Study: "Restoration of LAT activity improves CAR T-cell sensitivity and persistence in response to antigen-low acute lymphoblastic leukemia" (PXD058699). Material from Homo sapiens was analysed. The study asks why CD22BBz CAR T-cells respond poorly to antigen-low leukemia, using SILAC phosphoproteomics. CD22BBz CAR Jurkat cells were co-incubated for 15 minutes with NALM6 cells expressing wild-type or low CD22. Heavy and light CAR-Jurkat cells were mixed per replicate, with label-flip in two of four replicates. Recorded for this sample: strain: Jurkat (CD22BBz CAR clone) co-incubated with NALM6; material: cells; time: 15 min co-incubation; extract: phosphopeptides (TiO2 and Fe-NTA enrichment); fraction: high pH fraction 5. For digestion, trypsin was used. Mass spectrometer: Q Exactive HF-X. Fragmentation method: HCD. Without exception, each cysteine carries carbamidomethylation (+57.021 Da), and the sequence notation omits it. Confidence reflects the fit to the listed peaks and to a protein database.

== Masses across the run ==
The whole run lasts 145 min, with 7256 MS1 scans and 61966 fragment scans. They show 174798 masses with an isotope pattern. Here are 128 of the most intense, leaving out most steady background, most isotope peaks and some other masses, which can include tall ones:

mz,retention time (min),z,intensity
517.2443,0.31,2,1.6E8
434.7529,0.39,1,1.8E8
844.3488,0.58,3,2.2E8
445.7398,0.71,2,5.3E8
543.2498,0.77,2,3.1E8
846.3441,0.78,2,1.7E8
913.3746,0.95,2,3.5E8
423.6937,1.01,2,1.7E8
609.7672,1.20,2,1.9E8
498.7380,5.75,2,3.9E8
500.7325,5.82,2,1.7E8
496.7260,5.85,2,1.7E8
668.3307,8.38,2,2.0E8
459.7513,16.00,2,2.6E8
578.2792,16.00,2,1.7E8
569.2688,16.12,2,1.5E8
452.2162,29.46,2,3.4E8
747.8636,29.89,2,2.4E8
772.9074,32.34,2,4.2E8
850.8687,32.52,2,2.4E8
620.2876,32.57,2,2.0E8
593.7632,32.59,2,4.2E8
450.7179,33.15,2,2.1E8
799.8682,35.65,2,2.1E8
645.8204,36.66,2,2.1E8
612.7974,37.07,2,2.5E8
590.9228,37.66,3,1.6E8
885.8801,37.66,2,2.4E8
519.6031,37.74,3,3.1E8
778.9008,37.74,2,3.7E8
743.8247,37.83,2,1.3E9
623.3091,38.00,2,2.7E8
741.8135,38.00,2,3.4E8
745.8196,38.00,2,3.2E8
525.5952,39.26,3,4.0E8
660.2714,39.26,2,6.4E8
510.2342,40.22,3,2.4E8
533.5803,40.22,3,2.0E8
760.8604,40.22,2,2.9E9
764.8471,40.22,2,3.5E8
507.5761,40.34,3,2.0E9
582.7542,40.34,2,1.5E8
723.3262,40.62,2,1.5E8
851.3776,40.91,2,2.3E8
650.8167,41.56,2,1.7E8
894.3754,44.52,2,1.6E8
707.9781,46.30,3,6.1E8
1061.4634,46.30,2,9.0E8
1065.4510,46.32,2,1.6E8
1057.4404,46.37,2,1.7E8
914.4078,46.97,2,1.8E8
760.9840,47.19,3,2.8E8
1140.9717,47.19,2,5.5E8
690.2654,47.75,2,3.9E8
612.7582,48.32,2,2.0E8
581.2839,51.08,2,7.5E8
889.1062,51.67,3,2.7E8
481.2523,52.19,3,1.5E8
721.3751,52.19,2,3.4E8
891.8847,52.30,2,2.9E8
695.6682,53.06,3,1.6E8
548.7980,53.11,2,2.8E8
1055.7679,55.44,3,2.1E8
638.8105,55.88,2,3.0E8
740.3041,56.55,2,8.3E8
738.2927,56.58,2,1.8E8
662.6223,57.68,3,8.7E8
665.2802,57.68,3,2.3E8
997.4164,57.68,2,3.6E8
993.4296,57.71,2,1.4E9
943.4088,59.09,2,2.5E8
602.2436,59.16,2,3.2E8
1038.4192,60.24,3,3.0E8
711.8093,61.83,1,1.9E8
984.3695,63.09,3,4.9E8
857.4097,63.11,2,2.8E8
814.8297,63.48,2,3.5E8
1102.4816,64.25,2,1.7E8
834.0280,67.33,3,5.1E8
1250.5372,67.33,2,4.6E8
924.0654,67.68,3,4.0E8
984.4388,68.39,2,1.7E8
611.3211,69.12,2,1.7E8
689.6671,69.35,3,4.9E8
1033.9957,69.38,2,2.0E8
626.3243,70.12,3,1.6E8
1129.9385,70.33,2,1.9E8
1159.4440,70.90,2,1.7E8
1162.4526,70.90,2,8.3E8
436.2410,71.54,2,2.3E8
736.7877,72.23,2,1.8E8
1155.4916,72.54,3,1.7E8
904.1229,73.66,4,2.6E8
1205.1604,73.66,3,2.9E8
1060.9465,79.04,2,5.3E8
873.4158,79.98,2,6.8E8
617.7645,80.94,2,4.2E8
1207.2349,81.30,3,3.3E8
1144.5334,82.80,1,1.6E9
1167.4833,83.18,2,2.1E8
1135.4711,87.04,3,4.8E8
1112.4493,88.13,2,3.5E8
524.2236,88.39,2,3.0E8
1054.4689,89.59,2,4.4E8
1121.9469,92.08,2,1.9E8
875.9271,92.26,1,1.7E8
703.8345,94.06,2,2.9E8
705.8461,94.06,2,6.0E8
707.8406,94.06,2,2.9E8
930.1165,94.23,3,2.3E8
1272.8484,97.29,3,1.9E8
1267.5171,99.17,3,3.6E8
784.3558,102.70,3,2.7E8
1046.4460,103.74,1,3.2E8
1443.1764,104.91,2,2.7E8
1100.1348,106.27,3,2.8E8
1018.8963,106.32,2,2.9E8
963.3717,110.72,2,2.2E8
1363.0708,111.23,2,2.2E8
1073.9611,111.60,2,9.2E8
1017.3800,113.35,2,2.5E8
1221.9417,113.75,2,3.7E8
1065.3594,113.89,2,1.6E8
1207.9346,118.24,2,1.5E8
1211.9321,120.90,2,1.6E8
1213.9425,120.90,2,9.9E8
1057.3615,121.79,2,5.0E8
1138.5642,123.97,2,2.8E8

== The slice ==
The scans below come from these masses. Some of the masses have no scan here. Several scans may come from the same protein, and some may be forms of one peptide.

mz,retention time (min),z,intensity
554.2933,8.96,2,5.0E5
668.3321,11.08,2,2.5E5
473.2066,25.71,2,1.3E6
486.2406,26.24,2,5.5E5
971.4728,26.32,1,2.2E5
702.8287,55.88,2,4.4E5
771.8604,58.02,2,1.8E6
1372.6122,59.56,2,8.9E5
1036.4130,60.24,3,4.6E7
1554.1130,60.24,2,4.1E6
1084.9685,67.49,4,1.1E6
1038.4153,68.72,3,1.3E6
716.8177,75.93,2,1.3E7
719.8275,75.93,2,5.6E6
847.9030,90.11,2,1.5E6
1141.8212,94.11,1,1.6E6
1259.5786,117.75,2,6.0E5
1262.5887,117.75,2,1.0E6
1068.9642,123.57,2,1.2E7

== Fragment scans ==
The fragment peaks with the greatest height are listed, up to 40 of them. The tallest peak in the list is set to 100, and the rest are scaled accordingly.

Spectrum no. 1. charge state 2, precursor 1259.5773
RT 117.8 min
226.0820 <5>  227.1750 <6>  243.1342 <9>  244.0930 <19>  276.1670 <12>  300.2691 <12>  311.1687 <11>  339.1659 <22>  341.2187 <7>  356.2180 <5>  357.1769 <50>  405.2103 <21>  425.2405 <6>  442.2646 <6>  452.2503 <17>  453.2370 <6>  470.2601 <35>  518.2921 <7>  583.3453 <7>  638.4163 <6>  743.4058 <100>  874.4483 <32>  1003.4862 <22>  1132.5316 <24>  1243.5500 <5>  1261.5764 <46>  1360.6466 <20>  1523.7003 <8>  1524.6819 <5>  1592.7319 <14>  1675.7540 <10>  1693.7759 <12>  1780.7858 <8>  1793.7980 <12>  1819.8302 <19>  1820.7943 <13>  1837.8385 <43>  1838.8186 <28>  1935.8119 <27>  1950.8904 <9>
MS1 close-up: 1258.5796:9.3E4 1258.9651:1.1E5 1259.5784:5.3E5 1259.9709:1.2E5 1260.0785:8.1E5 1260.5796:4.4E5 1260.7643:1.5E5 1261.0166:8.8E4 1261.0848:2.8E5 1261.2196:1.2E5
Assigned peaks: 743.4058: y6, 357.1769: b3, 1261.5764: y10, 1837.8385: y16-H3PO4, 470.2601: b4, 874.4483: y7, 1935.8119: y16, 1132.5316: y9, 1003.4862: y8, 339.1659: b3-H2O, 405.2103: y3, 1360.6466: y11, 244.0930: b2, 452.2503: b4-H2O, 1592.7319: y13-H3PO4, 1693.7759: y14-H3PO4, 276.1670: y2, 243.1342: int IE, 1523.7003: y12, 518.2921: y4, 341.2187: int NLL, 583.3453: b5, 442.2646: a4, 227.1750: int LL, 453.2370: b4-NH3, 226.0820: b2-H2O
Best candidate: ENLLIGSTS[Phospho]YVEEEMPQIETR
Match confidence: highly likely, 95%
Not ruled out: n/a
Source protein: Protein ECT2 (ECT2, Q9H8V3)

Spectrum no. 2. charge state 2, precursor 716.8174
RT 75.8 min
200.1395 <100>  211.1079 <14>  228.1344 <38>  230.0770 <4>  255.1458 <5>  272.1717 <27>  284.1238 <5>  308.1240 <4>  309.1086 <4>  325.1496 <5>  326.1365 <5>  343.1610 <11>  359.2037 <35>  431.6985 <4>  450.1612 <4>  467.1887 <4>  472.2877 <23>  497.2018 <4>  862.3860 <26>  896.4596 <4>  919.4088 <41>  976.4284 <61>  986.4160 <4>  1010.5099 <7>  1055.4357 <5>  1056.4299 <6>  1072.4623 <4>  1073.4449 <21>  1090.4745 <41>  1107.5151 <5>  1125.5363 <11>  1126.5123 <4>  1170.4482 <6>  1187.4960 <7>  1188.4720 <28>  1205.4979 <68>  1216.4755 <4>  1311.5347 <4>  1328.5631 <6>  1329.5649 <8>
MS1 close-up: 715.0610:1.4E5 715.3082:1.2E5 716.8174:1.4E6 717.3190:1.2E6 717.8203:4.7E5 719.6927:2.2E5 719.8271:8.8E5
Assigned peaks: 200.1395: a2, 1205.4979: y10, 976.4284: y8, 1090.4745: y9, 919.4088: y7, 228.1344: b2, 359.2037: y3, 1188.4720: y10-NH3, 272.1717: y2, 862.3860: y6, 472.2877: y4, 1073.4449: y9-NH3, 211.1079: b2-NH3, 343.1610: b3, 1187.4960: y10-H2O, 255.1458: y2-NH3, 325.1496: b3-H2O, 326.1365: b3-NH3, 431.6985: y6++, 497.2018: b5-NH3, 230.0770: int DN, 1072.4623: y9-H2O
Best candidate: NLDNGGFY[Phospho]ISPR
Match confidence: almost certain, 99%
Not ruled out: n/a
Source protein: Tyrosine-protein kinase Lck (LCK, P06239)

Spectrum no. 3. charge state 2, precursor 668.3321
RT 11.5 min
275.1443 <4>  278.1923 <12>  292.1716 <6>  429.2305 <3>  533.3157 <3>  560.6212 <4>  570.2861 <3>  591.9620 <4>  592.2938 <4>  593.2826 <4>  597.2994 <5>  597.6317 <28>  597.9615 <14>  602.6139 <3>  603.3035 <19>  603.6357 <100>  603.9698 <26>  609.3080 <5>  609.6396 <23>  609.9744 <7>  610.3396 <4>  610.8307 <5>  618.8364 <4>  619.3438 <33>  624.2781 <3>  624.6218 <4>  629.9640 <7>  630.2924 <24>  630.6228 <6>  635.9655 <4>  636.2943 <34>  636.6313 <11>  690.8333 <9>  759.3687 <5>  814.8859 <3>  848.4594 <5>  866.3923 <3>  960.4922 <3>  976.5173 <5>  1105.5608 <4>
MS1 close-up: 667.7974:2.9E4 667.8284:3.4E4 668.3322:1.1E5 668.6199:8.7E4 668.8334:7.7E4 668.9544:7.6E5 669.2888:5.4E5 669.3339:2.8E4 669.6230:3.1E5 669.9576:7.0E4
Assigned peaks: 636.2943: y4, 619.3438: precursor-H3PO4++, 1105.5608: y8
Best candidate: VMLQEVELY[Phospho]K[Label:2H(4)]
Match confidence: less likely, 30%
Not ruled out: n/a
Source protein: Isoform 2 of PDZ domain-containing protein 4 (PDZD4, Q76G19-2), if the peptide is right

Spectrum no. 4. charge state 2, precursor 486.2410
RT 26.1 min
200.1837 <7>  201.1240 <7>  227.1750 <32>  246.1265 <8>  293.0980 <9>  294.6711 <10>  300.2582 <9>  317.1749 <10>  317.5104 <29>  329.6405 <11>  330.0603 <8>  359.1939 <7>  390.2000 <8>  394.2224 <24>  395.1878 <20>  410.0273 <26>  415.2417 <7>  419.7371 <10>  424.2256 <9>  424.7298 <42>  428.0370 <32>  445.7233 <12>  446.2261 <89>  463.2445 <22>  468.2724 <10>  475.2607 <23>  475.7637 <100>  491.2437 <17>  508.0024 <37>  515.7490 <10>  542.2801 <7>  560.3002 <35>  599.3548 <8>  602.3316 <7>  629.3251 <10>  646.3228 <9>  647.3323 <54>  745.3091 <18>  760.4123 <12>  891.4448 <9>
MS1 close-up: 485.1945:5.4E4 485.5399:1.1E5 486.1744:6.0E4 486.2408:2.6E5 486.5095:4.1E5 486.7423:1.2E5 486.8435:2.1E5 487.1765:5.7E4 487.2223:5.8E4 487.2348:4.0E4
Assigned peaks: 647.3323: y6-H3PO4, 560.3002: y5-H3PO4, 227.1750: b2, 394.2224: y3, 463.2445: y4-H3PO4, 745.3091: y6, 760.4123: y7-H3PO4, 329.6405: y5++
Best candidate: LLSPS[Phospho]NEK[Label:2H(4)]
Match confidence: highly likely, 95%
Not ruled out: n/a
Source protein: Ubiquitin carboxyl-terminal hydrolase 10 (USP10, Q14694)

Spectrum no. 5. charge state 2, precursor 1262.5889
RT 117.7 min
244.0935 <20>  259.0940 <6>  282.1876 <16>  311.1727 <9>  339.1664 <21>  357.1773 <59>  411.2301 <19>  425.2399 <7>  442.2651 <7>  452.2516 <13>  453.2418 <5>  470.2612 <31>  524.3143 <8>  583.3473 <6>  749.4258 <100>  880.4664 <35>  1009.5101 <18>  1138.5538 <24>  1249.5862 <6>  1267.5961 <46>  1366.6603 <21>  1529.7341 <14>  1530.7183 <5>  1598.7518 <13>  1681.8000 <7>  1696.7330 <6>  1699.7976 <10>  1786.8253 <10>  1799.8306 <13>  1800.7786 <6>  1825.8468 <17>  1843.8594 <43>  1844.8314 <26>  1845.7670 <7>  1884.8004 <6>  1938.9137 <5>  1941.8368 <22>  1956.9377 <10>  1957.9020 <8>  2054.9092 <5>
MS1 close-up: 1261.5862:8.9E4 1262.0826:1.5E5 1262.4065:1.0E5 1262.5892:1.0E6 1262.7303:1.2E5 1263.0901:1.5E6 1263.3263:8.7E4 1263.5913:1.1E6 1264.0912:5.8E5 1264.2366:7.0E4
Compared with scan 1, this peptide measures about 6.02 Da heavier. Recurring here: that scan's b2, b3, b4 and b5. Moved by the same mass: scan 1's y2 to 282.1876, y3 to 411.2301, y4 to 524.3143, y6 to 749.4258, y7 to 880.4664.
Assigned peaks: 749.4258: y6, 357.1773: b3, 1267.5961: y10, 1843.8594: y16-H3PO4, 880.4664: y7, 470.2612: b4, 1138.5538: y9, 1941.8368: y16, 339.1664: b3-H2O, 1366.6603: y11, 244.0935: b2, 411.2301: y3, 1009.5101: y8, 282.1876: y2, 1529.7341: y12, 1598.7518: y13-H3PO4, 452.2516: b4-H2O, 1956.9377: y17-H3PO4, 1699.7976: y14-H3PO4, 1786.8253: y15-H3PO4, 524.3143: y4, 442.2651: a4, 1249.5862: y10-H2O, 583.3473: b5, 259.0940: int EE, 1696.7330: y13, 1884.8004: y15, 2054.9092: y17
Best candidate: ENLLIGSTS[Phospho]YVEEEMPQIETR[Label:13C(6)]
Match confidence: almost certain, 98%
Not ruled out: n/a
Source protein: Protein ECT2 (ECT2, Q9H8V3)

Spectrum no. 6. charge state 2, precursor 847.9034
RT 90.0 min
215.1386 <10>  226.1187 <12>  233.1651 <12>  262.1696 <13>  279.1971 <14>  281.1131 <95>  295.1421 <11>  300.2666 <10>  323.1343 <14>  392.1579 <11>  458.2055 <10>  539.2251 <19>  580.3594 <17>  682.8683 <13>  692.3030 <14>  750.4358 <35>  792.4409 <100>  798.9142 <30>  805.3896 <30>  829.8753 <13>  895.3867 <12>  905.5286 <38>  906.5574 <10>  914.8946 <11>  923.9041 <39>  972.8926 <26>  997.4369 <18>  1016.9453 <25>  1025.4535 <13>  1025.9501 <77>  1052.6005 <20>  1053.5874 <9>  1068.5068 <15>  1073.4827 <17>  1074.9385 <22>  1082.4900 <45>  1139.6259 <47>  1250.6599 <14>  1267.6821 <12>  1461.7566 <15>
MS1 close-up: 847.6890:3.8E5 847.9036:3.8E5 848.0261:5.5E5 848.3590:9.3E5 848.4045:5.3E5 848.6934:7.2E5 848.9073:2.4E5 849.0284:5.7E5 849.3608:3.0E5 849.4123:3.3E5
Assigned peaks: 792.4409: y7, 1139.6259: y10, 905.5286: y8, 798.9142: precursor-H3PO4++, 805.3896: b7-H3PO4, 1052.6005: y9, 580.3594: y5, 279.1971: y2, 692.3030: b6-H3PO4, 1250.6599: y11-NH3, 262.1696: y2-NH3, 682.8683: y12++, 1267.6821: y11, 458.2055: b4-H3PO4
Best candidate: YS[Phospho]PQSFLPDSTIQK[Label:2H(4)]
Match confidence: almost certain, 99%
Not ruled out: n/a
Source protein: Retroelement silencing factor 1 (RESF1, Q9HCM1)

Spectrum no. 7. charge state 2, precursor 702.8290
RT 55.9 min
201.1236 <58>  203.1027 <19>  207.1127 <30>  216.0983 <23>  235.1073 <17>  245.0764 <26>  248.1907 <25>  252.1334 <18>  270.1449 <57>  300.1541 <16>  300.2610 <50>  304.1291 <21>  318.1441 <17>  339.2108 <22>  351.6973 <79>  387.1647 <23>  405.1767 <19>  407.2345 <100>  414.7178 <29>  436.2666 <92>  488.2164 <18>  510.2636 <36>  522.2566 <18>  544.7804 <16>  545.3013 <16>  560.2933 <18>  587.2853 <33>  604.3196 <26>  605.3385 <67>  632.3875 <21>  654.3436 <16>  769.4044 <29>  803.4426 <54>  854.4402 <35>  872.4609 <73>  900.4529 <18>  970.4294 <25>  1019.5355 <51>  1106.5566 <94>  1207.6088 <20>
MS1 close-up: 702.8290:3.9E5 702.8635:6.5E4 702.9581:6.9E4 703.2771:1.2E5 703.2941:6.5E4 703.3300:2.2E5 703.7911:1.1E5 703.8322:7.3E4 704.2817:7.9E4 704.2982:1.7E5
Assigned peaks: 407.2345: y3, 1106.5566: y10-H3PO4, 351.6973: y6++, 872.4609: y8-H3PO4, 605.3385: y5, 201.1236: b2, 270.1449: b3-H2O, 803.4426: y7, 1019.5355: y9-H3PO4, 510.2636: y9-H3PO4++, 207.1127: int SF-CO, 970.4294: y8, 1207.6088: y11-H3PO4, 900.4529: b9-H3PO4, 522.2566: int PPTPE, 235.1073: int SF
Best candidate: VTSFS[Phospho]TPPTPER[Label:13C(6)]
Match confidence: more likely than not, 80%
Not ruled out: VTSFST[Phospho]PPTPER[Label:13C(6)], less likely, 20%
Source protein: Uncharacterized protein KIAA0930 (KIAA0930, Q6ICG6)

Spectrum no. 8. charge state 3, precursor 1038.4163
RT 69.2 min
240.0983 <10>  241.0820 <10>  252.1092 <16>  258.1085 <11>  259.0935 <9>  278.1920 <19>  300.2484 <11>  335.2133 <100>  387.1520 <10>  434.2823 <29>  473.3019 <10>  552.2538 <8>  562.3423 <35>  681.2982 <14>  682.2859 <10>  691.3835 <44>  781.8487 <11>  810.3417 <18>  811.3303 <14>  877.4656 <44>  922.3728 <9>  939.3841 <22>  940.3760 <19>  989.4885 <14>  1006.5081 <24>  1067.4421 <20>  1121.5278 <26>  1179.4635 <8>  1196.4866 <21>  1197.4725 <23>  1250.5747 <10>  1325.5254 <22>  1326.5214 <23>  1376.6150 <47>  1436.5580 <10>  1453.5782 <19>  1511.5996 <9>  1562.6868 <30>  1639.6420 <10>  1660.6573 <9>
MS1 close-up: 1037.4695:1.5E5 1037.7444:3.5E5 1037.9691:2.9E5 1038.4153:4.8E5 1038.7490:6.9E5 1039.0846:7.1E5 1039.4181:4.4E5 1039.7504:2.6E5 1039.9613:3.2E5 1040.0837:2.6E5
Assigned peaks: 335.2133: y3, 1376.6150: y12-H3PO4, 877.4656: y7, 691.3835: y6, 562.3423: y5, 1562.6868: y14-H3PO4, 434.2823: y4, 1121.5278: y9, 1006.5081: y8, 1326.5214: b11 M+1, 1325.5254: b11, 939.3841: b8, 1196.4866: b10, 1067.4421: b9, 278.1920: y2, 1453.5782: b12, 810.3417: b7, 252.1092: b2, 989.4885: y8-NH3, 811.3303: b14-H2O++, 681.2982: b6, 781.8487: y14-H3PO4++, 258.1085: int EQ, 1436.5580: b12-NH3, 1639.6420: b14, 240.0983: int EQ-H2O, 1250.5747: y10, 387.1520: int EEQ, 241.0820: int EE-H2O, 259.0935: int EE, 1660.6573: y14, 552.2538: b5, 1179.4635: b10-NH3
Best candidate: NHSVNEEEQEEQGEGS[Phospho]EDEWEQVGPR[Label:13C(6)]
Match confidence: almost certain, 99%
Not ruled out: n/a
Source protein: Ubiquitin carboxyl-terminal hydrolase 10 (USP10, Q14694)

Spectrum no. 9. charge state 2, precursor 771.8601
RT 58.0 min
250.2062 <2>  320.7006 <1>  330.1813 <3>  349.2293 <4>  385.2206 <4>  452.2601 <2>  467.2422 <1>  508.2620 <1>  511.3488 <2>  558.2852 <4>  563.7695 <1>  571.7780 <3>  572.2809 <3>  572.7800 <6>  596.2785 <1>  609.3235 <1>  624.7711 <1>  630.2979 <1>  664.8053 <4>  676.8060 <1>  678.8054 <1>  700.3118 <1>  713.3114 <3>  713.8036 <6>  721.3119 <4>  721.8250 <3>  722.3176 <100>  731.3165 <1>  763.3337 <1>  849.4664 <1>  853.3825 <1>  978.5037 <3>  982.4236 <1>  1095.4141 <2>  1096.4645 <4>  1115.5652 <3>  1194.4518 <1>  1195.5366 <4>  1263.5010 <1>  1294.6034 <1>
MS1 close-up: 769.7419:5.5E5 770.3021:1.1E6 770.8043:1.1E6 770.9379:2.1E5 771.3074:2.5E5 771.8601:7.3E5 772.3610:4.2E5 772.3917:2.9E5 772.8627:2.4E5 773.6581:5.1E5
Assigned peaks: 558.2852: y9++, 1096.4645: b9-H3PO4, 1195.5366: b10-H3PO4, 978.5037: y8, 1115.5652: y9, 330.1813: b3-H3PO4, 250.2062: y2, 1294.6034: b11-H3PO4, 849.4664: y7, 982.4236: b8-H3PO4, 853.3825: b7-H3PO4, 596.2785: b5-H3PO4, 1194.4518: b9, 467.2422: b4-H3PO4
Best candidate: S[Phospho]FLHEQEENVVK[Label:2H(4)]
Match confidence: almost certain, 99%
Not ruled out: n/a
Source protein: Ras GTPase-activating-like protein IQGAP2 (IQGAP2, Q13576)

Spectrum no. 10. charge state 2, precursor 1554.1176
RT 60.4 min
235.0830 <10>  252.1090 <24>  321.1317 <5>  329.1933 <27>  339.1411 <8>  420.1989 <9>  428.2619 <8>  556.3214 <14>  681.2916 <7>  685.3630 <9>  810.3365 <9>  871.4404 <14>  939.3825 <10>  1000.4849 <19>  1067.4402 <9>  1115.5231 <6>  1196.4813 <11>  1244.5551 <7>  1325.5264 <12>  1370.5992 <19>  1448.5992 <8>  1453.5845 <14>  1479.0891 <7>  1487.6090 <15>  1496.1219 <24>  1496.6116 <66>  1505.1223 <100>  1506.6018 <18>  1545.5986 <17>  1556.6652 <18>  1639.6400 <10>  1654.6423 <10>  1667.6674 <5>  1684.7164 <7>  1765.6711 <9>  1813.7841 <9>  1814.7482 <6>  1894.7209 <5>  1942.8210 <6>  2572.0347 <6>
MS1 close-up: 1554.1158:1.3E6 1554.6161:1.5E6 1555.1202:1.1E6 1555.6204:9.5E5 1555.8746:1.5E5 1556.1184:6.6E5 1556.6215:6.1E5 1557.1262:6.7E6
Against scan 8, this peptide measures about 6.01 Da lighter. Shared peaks include that scan's b6, b7, b8, b9, b10, b11, b12 and b14. Shifted by that mass: scan 8's y6 to 685.3630, y7 to 871.4404, y8 to 1000.4849, y10 to 1244.5551, y14 to 1654.6423.
Assigned peaks: 1505.1223: precursor-H3PO4++, 329.1933: y3, 252.1090: b2, 1370.5992: y12-H3PO4, 1000.4849: y8, 1556.6652: y14-H3PO4, 1545.5986: precursor-NH3++, 871.4404: y7, 556.3214: y5, 1453.5845: b12, 1325.5264: b11, 1196.4813: b10, 939.3825: b8, 1639.6400: b14, 235.0830: b2-NH3, 1654.6423: y14, 1067.4402: b9, 420.1989: b4-H2O, 810.3365: b7, 685.3630: y6, 428.2619: y4, 339.1411: b3, 1684.7164: y15-H3PO4, 1244.5551: y10, 681.2916: b6, 2572.0347: y22-H3PO4, 1942.8210: y17-H3PO4, 321.1317: b3-H2O, 1894.7209: b17-H3PO4
Best candidate: NHSVNEEEQEEQGEGS[Phospho]EDEWEQVGPR
Match confidence: almost certain, 99%
Not ruled out: n/a
Source protein: Ubiquitin carboxyl-terminal hydrolase 10 (USP10, Q14694)

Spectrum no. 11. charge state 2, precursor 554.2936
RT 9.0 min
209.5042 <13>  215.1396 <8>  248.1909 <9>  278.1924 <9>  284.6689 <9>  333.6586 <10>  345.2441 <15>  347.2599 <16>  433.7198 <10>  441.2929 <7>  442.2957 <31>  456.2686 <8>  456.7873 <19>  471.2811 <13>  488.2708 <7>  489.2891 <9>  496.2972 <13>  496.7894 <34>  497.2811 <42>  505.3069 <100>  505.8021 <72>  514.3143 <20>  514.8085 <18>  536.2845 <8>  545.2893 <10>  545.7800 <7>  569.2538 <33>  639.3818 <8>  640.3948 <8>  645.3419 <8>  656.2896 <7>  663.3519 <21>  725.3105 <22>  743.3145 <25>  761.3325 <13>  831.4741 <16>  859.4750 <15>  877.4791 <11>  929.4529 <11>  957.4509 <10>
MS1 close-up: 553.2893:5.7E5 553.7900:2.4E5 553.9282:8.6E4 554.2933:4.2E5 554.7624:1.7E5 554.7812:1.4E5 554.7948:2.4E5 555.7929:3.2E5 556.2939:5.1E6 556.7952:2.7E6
Assigned peaks: 505.3069: precursor-H3PO4++, 569.2538: b5-H2O, 743.3145: b7-H2O, 663.3519: b7-H3PO4, 347.2599: y3, 859.4750: b9-H3PO4, 761.3325: b7, 929.4529: a9, 545.2893: precursor-H2O++, 957.4509: b9, 489.2891: b5-H3PO4, 656.2896: b6-H2O, 545.7800: precursor-NH3++
Best candidate: SR[Label:13C(6)]S[Phospho]LGSSPVK[Label:2H(4)]
Match confidence: about even, 50%
Not ruled out: S[Phospho]R[Label:13C(6)]SLGSSPVK[Label:2H(4)], less likely, 20%
Source protein: Retroelement silencing factor 1 (RESF1, Q9HCM1), if the peptide is right

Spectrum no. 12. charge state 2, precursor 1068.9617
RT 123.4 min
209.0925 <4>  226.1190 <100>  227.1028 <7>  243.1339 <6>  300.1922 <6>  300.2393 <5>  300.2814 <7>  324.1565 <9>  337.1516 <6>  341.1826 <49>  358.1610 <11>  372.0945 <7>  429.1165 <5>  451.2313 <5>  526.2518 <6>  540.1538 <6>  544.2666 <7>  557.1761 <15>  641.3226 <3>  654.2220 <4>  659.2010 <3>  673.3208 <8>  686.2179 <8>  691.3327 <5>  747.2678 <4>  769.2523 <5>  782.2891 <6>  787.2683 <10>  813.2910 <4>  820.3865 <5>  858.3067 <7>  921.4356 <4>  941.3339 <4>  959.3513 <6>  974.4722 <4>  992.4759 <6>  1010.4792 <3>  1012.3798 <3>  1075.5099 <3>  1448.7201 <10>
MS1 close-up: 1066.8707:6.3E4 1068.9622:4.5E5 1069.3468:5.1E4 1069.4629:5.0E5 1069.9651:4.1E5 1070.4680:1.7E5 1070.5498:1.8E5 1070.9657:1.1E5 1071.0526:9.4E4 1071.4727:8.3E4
Assigned peaks: 226.1190: y2-H2O, 341.1826: y3, 358.1610: int LED, 324.1565: y3-NH3, 673.3208: b6-H2O, 544.2666: b5, 227.1028: y2-NH3, 300.1922: b3, 526.2518: b5-H2O, 992.4759: b9-H2O, 451.2313: y4-H2O, 820.3865: b7-H2O, 691.3327: b6, 921.4356: b8-H2O, 1010.4792: b9
Best candidate: SVLEDFFTAT[Phospho]EGQYQPQP
Match confidence: about even, 40%
Not ruled out: SVLEDFFTATEGQY[Phospho]QPQP, less likely, 30%; SVLEDFFT[Phospho]ATEGQYQPQP, less likely, 20%
Source protein: Tyrosine-protein kinase Lck (LCK, P06239)

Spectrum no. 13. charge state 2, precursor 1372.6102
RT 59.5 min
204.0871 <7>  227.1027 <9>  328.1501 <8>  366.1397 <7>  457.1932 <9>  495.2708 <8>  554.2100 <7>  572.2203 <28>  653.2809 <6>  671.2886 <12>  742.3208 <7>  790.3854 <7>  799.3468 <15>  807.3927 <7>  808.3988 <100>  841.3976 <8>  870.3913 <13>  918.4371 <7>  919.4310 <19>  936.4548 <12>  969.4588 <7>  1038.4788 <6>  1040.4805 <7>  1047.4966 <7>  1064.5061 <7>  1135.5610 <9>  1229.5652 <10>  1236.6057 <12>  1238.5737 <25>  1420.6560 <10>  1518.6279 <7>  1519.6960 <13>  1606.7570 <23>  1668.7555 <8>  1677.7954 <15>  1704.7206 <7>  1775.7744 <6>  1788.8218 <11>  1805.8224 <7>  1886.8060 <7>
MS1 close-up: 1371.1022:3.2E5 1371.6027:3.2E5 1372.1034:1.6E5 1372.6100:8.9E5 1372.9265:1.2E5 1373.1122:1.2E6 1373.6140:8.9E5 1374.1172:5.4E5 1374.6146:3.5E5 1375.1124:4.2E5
Assigned peaks: 808.3988: y7, 572.2203: int PETED, 1238.5737: y23-H3PO4++, 1606.7570: y15-H3PO4, 919.4310: y8-NH3, 1677.7954: y16-H3PO4, 1519.6960: y14-H3PO4, 671.2886: int PETEDV, 936.4548: y8, 1236.6057: y11, 1420.6560: y13-H3PO4, 457.1932: int PETE, 1135.5610: y10, 227.1027: int PE, 328.1501: int PET, 495.2708: y4, 841.3976: b8, 1704.7206: y15, 1518.6279: y13, 742.3208: b7, 1805.8224: y17-H3PO4, 1064.5061: y9, 1047.4966: y9-NH3, 790.3854: y7-H2O, 1040.4805: b10, 969.4588: b9, 1886.8060: y17-NH3, 918.4371: y8-H2O, 1775.7744: y16
Best candidate: AVPETEDVQASVS[Phospho]DTAQQPSEEQSK[Label:2H(4)]
Match confidence: highly likely, 95%
Not ruled out: n/a
Source protein: AN1-type zinc finger protein 6 (ZFAND6, Q6FIF0)

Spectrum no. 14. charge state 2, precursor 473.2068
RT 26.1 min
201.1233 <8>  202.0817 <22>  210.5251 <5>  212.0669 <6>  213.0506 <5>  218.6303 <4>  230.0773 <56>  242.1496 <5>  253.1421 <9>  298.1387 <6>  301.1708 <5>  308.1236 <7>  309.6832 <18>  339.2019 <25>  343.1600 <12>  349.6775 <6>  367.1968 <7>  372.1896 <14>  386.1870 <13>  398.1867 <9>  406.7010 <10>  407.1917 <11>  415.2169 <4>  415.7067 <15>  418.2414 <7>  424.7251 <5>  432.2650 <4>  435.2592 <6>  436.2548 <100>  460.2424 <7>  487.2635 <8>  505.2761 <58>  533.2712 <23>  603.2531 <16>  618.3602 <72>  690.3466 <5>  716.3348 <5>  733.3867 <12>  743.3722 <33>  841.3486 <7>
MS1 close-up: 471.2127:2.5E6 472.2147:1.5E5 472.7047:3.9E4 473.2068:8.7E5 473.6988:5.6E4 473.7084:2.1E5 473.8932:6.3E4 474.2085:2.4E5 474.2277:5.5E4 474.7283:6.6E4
Assigned peaks: 618.3602: y5-H3PO4, 505.2761: y4-H3PO4, 230.0773: b2, 202.0817: a2, 309.6832: y5-H3PO4++, 603.2531: y4, 343.1600: b3, 733.3867: y6-H3PO4, 253.1421: y4-H3PO4++, 367.1968: y6-H3PO4++, 212.0669: b2-H2O, 716.3348: y5, 242.1496: int LQ, 213.0506: b2-NH3
Best candidate: NDLQT[Phospho]FK
Match confidence: about even, 60%
Not ruled out: n/a
Source protein: Septin-14 (SEPTIN14, Q6ZU15), if the peptide is right

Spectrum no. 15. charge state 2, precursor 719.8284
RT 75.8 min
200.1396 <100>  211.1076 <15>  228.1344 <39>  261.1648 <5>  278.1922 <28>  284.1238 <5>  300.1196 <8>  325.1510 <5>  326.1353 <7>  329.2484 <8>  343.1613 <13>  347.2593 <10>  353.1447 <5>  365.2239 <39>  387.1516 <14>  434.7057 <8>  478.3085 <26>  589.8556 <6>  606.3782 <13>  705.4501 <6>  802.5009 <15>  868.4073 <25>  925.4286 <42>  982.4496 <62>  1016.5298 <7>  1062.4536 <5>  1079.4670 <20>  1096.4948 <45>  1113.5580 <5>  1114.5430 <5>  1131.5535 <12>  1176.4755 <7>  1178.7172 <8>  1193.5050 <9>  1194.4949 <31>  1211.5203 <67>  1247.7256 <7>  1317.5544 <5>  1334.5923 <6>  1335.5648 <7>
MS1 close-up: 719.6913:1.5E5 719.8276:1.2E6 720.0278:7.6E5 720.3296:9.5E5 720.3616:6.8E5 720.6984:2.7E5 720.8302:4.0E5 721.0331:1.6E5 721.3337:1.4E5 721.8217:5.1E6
Compared with scan 2, the neutral mass is about 6.02 Da heavier. Recurring here: that scan's b2 and b3. Moved by the same mass, divided by the ion's charge: scan 2's y2 to 278.1922, y3 to 365.2239, y4 to 478.3085, y6 to 868.4073, y6++ to 434.7057.
Assigned peaks: 200.1396: a2, 1211.5203: y10, 982.4496: y8, 1096.4948: y9, 925.4286: y7, 365.2239: y3, 228.1344: b2, 1194.4949: y10-NH3, 278.1922: y2, 478.3085: y4, 868.4073: y6, 1079.4670: y9-NH3, 211.1076: b2-NH3, 343.1613: b3, 1193.5050: y10-H2O, 434.7057: y6++, 326.1353: b3-NH3, 261.1648: y2-NH3, 325.1510: b3-H2O
Best candidate: NLDNGGFY[Phospho]ISPR[Label:13C(6)]
Match confidence: almost certain, 99%
Not ruled out: n/a
Source protein: Tyrosine-protein kinase Lck (LCK, P06239)

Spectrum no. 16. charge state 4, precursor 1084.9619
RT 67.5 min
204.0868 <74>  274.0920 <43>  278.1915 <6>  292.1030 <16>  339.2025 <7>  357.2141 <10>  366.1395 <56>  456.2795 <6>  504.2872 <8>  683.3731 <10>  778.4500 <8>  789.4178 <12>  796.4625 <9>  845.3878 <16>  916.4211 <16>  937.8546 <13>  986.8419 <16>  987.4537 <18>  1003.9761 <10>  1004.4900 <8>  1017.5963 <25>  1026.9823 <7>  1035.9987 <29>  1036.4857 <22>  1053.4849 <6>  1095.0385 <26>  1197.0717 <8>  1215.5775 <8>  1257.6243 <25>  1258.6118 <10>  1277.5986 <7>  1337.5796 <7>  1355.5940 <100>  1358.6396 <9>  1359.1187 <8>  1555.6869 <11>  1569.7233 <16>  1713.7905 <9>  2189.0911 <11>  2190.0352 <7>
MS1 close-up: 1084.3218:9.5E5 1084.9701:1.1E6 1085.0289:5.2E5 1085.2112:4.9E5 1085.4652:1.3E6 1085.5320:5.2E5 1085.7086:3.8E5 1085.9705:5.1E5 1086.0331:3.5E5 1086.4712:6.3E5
Assigned peaks: nothing assigned
Best candidate: no confident match

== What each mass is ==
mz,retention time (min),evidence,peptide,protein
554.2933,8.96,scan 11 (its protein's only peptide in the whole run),SR[Label:13C(6)]S[Phospho]LGSSPVK[Label:2H(4)] (only a guess),"RESF1, if the peptide is right (rests on one peptide)"
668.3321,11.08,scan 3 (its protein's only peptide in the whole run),VMLQEVELY[Phospho]K[Label:2H(4)] (only a guess),"PDZD4, if the peptide is right (rests on one peptide)"
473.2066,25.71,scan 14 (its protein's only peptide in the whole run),NDLQT[Phospho]FK (uncertain),"SEPTIN14, if the peptide is right (rests on one peptide)"
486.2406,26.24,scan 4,LLSPS[Phospho]NEK[Label:2H(4)],USP10
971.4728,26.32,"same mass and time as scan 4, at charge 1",LLSPS[Phospho]NEK[Label:2H(4)],USP10
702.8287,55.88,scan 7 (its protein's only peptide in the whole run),VTSFS[Phospho]TPPTPER[Label:13C(6)] (site uncertain),KIAA0930 (rests on one peptide)
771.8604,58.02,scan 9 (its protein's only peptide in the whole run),S[Phospho]FLHEQEENVVK[Label:2H(4)],IQGAP2 (rests on one peptide)
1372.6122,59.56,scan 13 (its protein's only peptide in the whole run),AVPETEDVQASVS[Phospho]DTAQQPSEEQSK[Label:2H(4)],ZFAND6 (rests on one peptide)
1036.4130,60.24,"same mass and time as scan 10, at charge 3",NHSVNEEEQEEQGEGS[Phospho]EDEWEQVGPR,USP10
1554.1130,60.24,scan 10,NHSVNEEEQEEQGEGS[Phospho]EDEWEQVGPR,USP10
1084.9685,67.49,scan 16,unlabelled,-
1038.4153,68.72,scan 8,NHSVNEEEQEEQGEGS[Phospho]EDEWEQVGPR[Label:13C(6)],USP10
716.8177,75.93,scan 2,NLDNGGFY[Phospho]ISPR,LCK
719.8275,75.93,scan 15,NLDNGGFY[Phospho]ISPR[Label:13C(6)],LCK
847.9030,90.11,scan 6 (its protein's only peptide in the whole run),YS[Phospho]PQSFLPDSTIQK[Label:2H(4)],RESF1 (rests on one peptide)
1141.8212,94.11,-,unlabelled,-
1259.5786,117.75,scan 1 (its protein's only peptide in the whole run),ENLLIGSTS[Phospho]YVEEEMPQIETR,ECT2 (rests on one peptide)
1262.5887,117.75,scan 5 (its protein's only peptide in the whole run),ENLLIGSTS[Phospho]YVEEEMPQIETR[Label:13C(6)],ECT2 (rests on one peptide)
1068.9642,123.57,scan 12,SVLEDFFTAT[Phospho]EGQYQPQP (site uncertain),LCK

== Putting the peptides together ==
- Scans 2, 12 and 15: 2 peptides of Tyrosine-protein kinase Lck (LCK, P06239). These scans cover residues 185-196 and 492-509 of its 509 residues.
- Scans 4, 8 and 10: 2 peptides of Ubiquitin carboxyl-terminal hydrolase 10 (USP10, Q14694). These scans cover residues 545-552 and 561-586 of its 798 residues.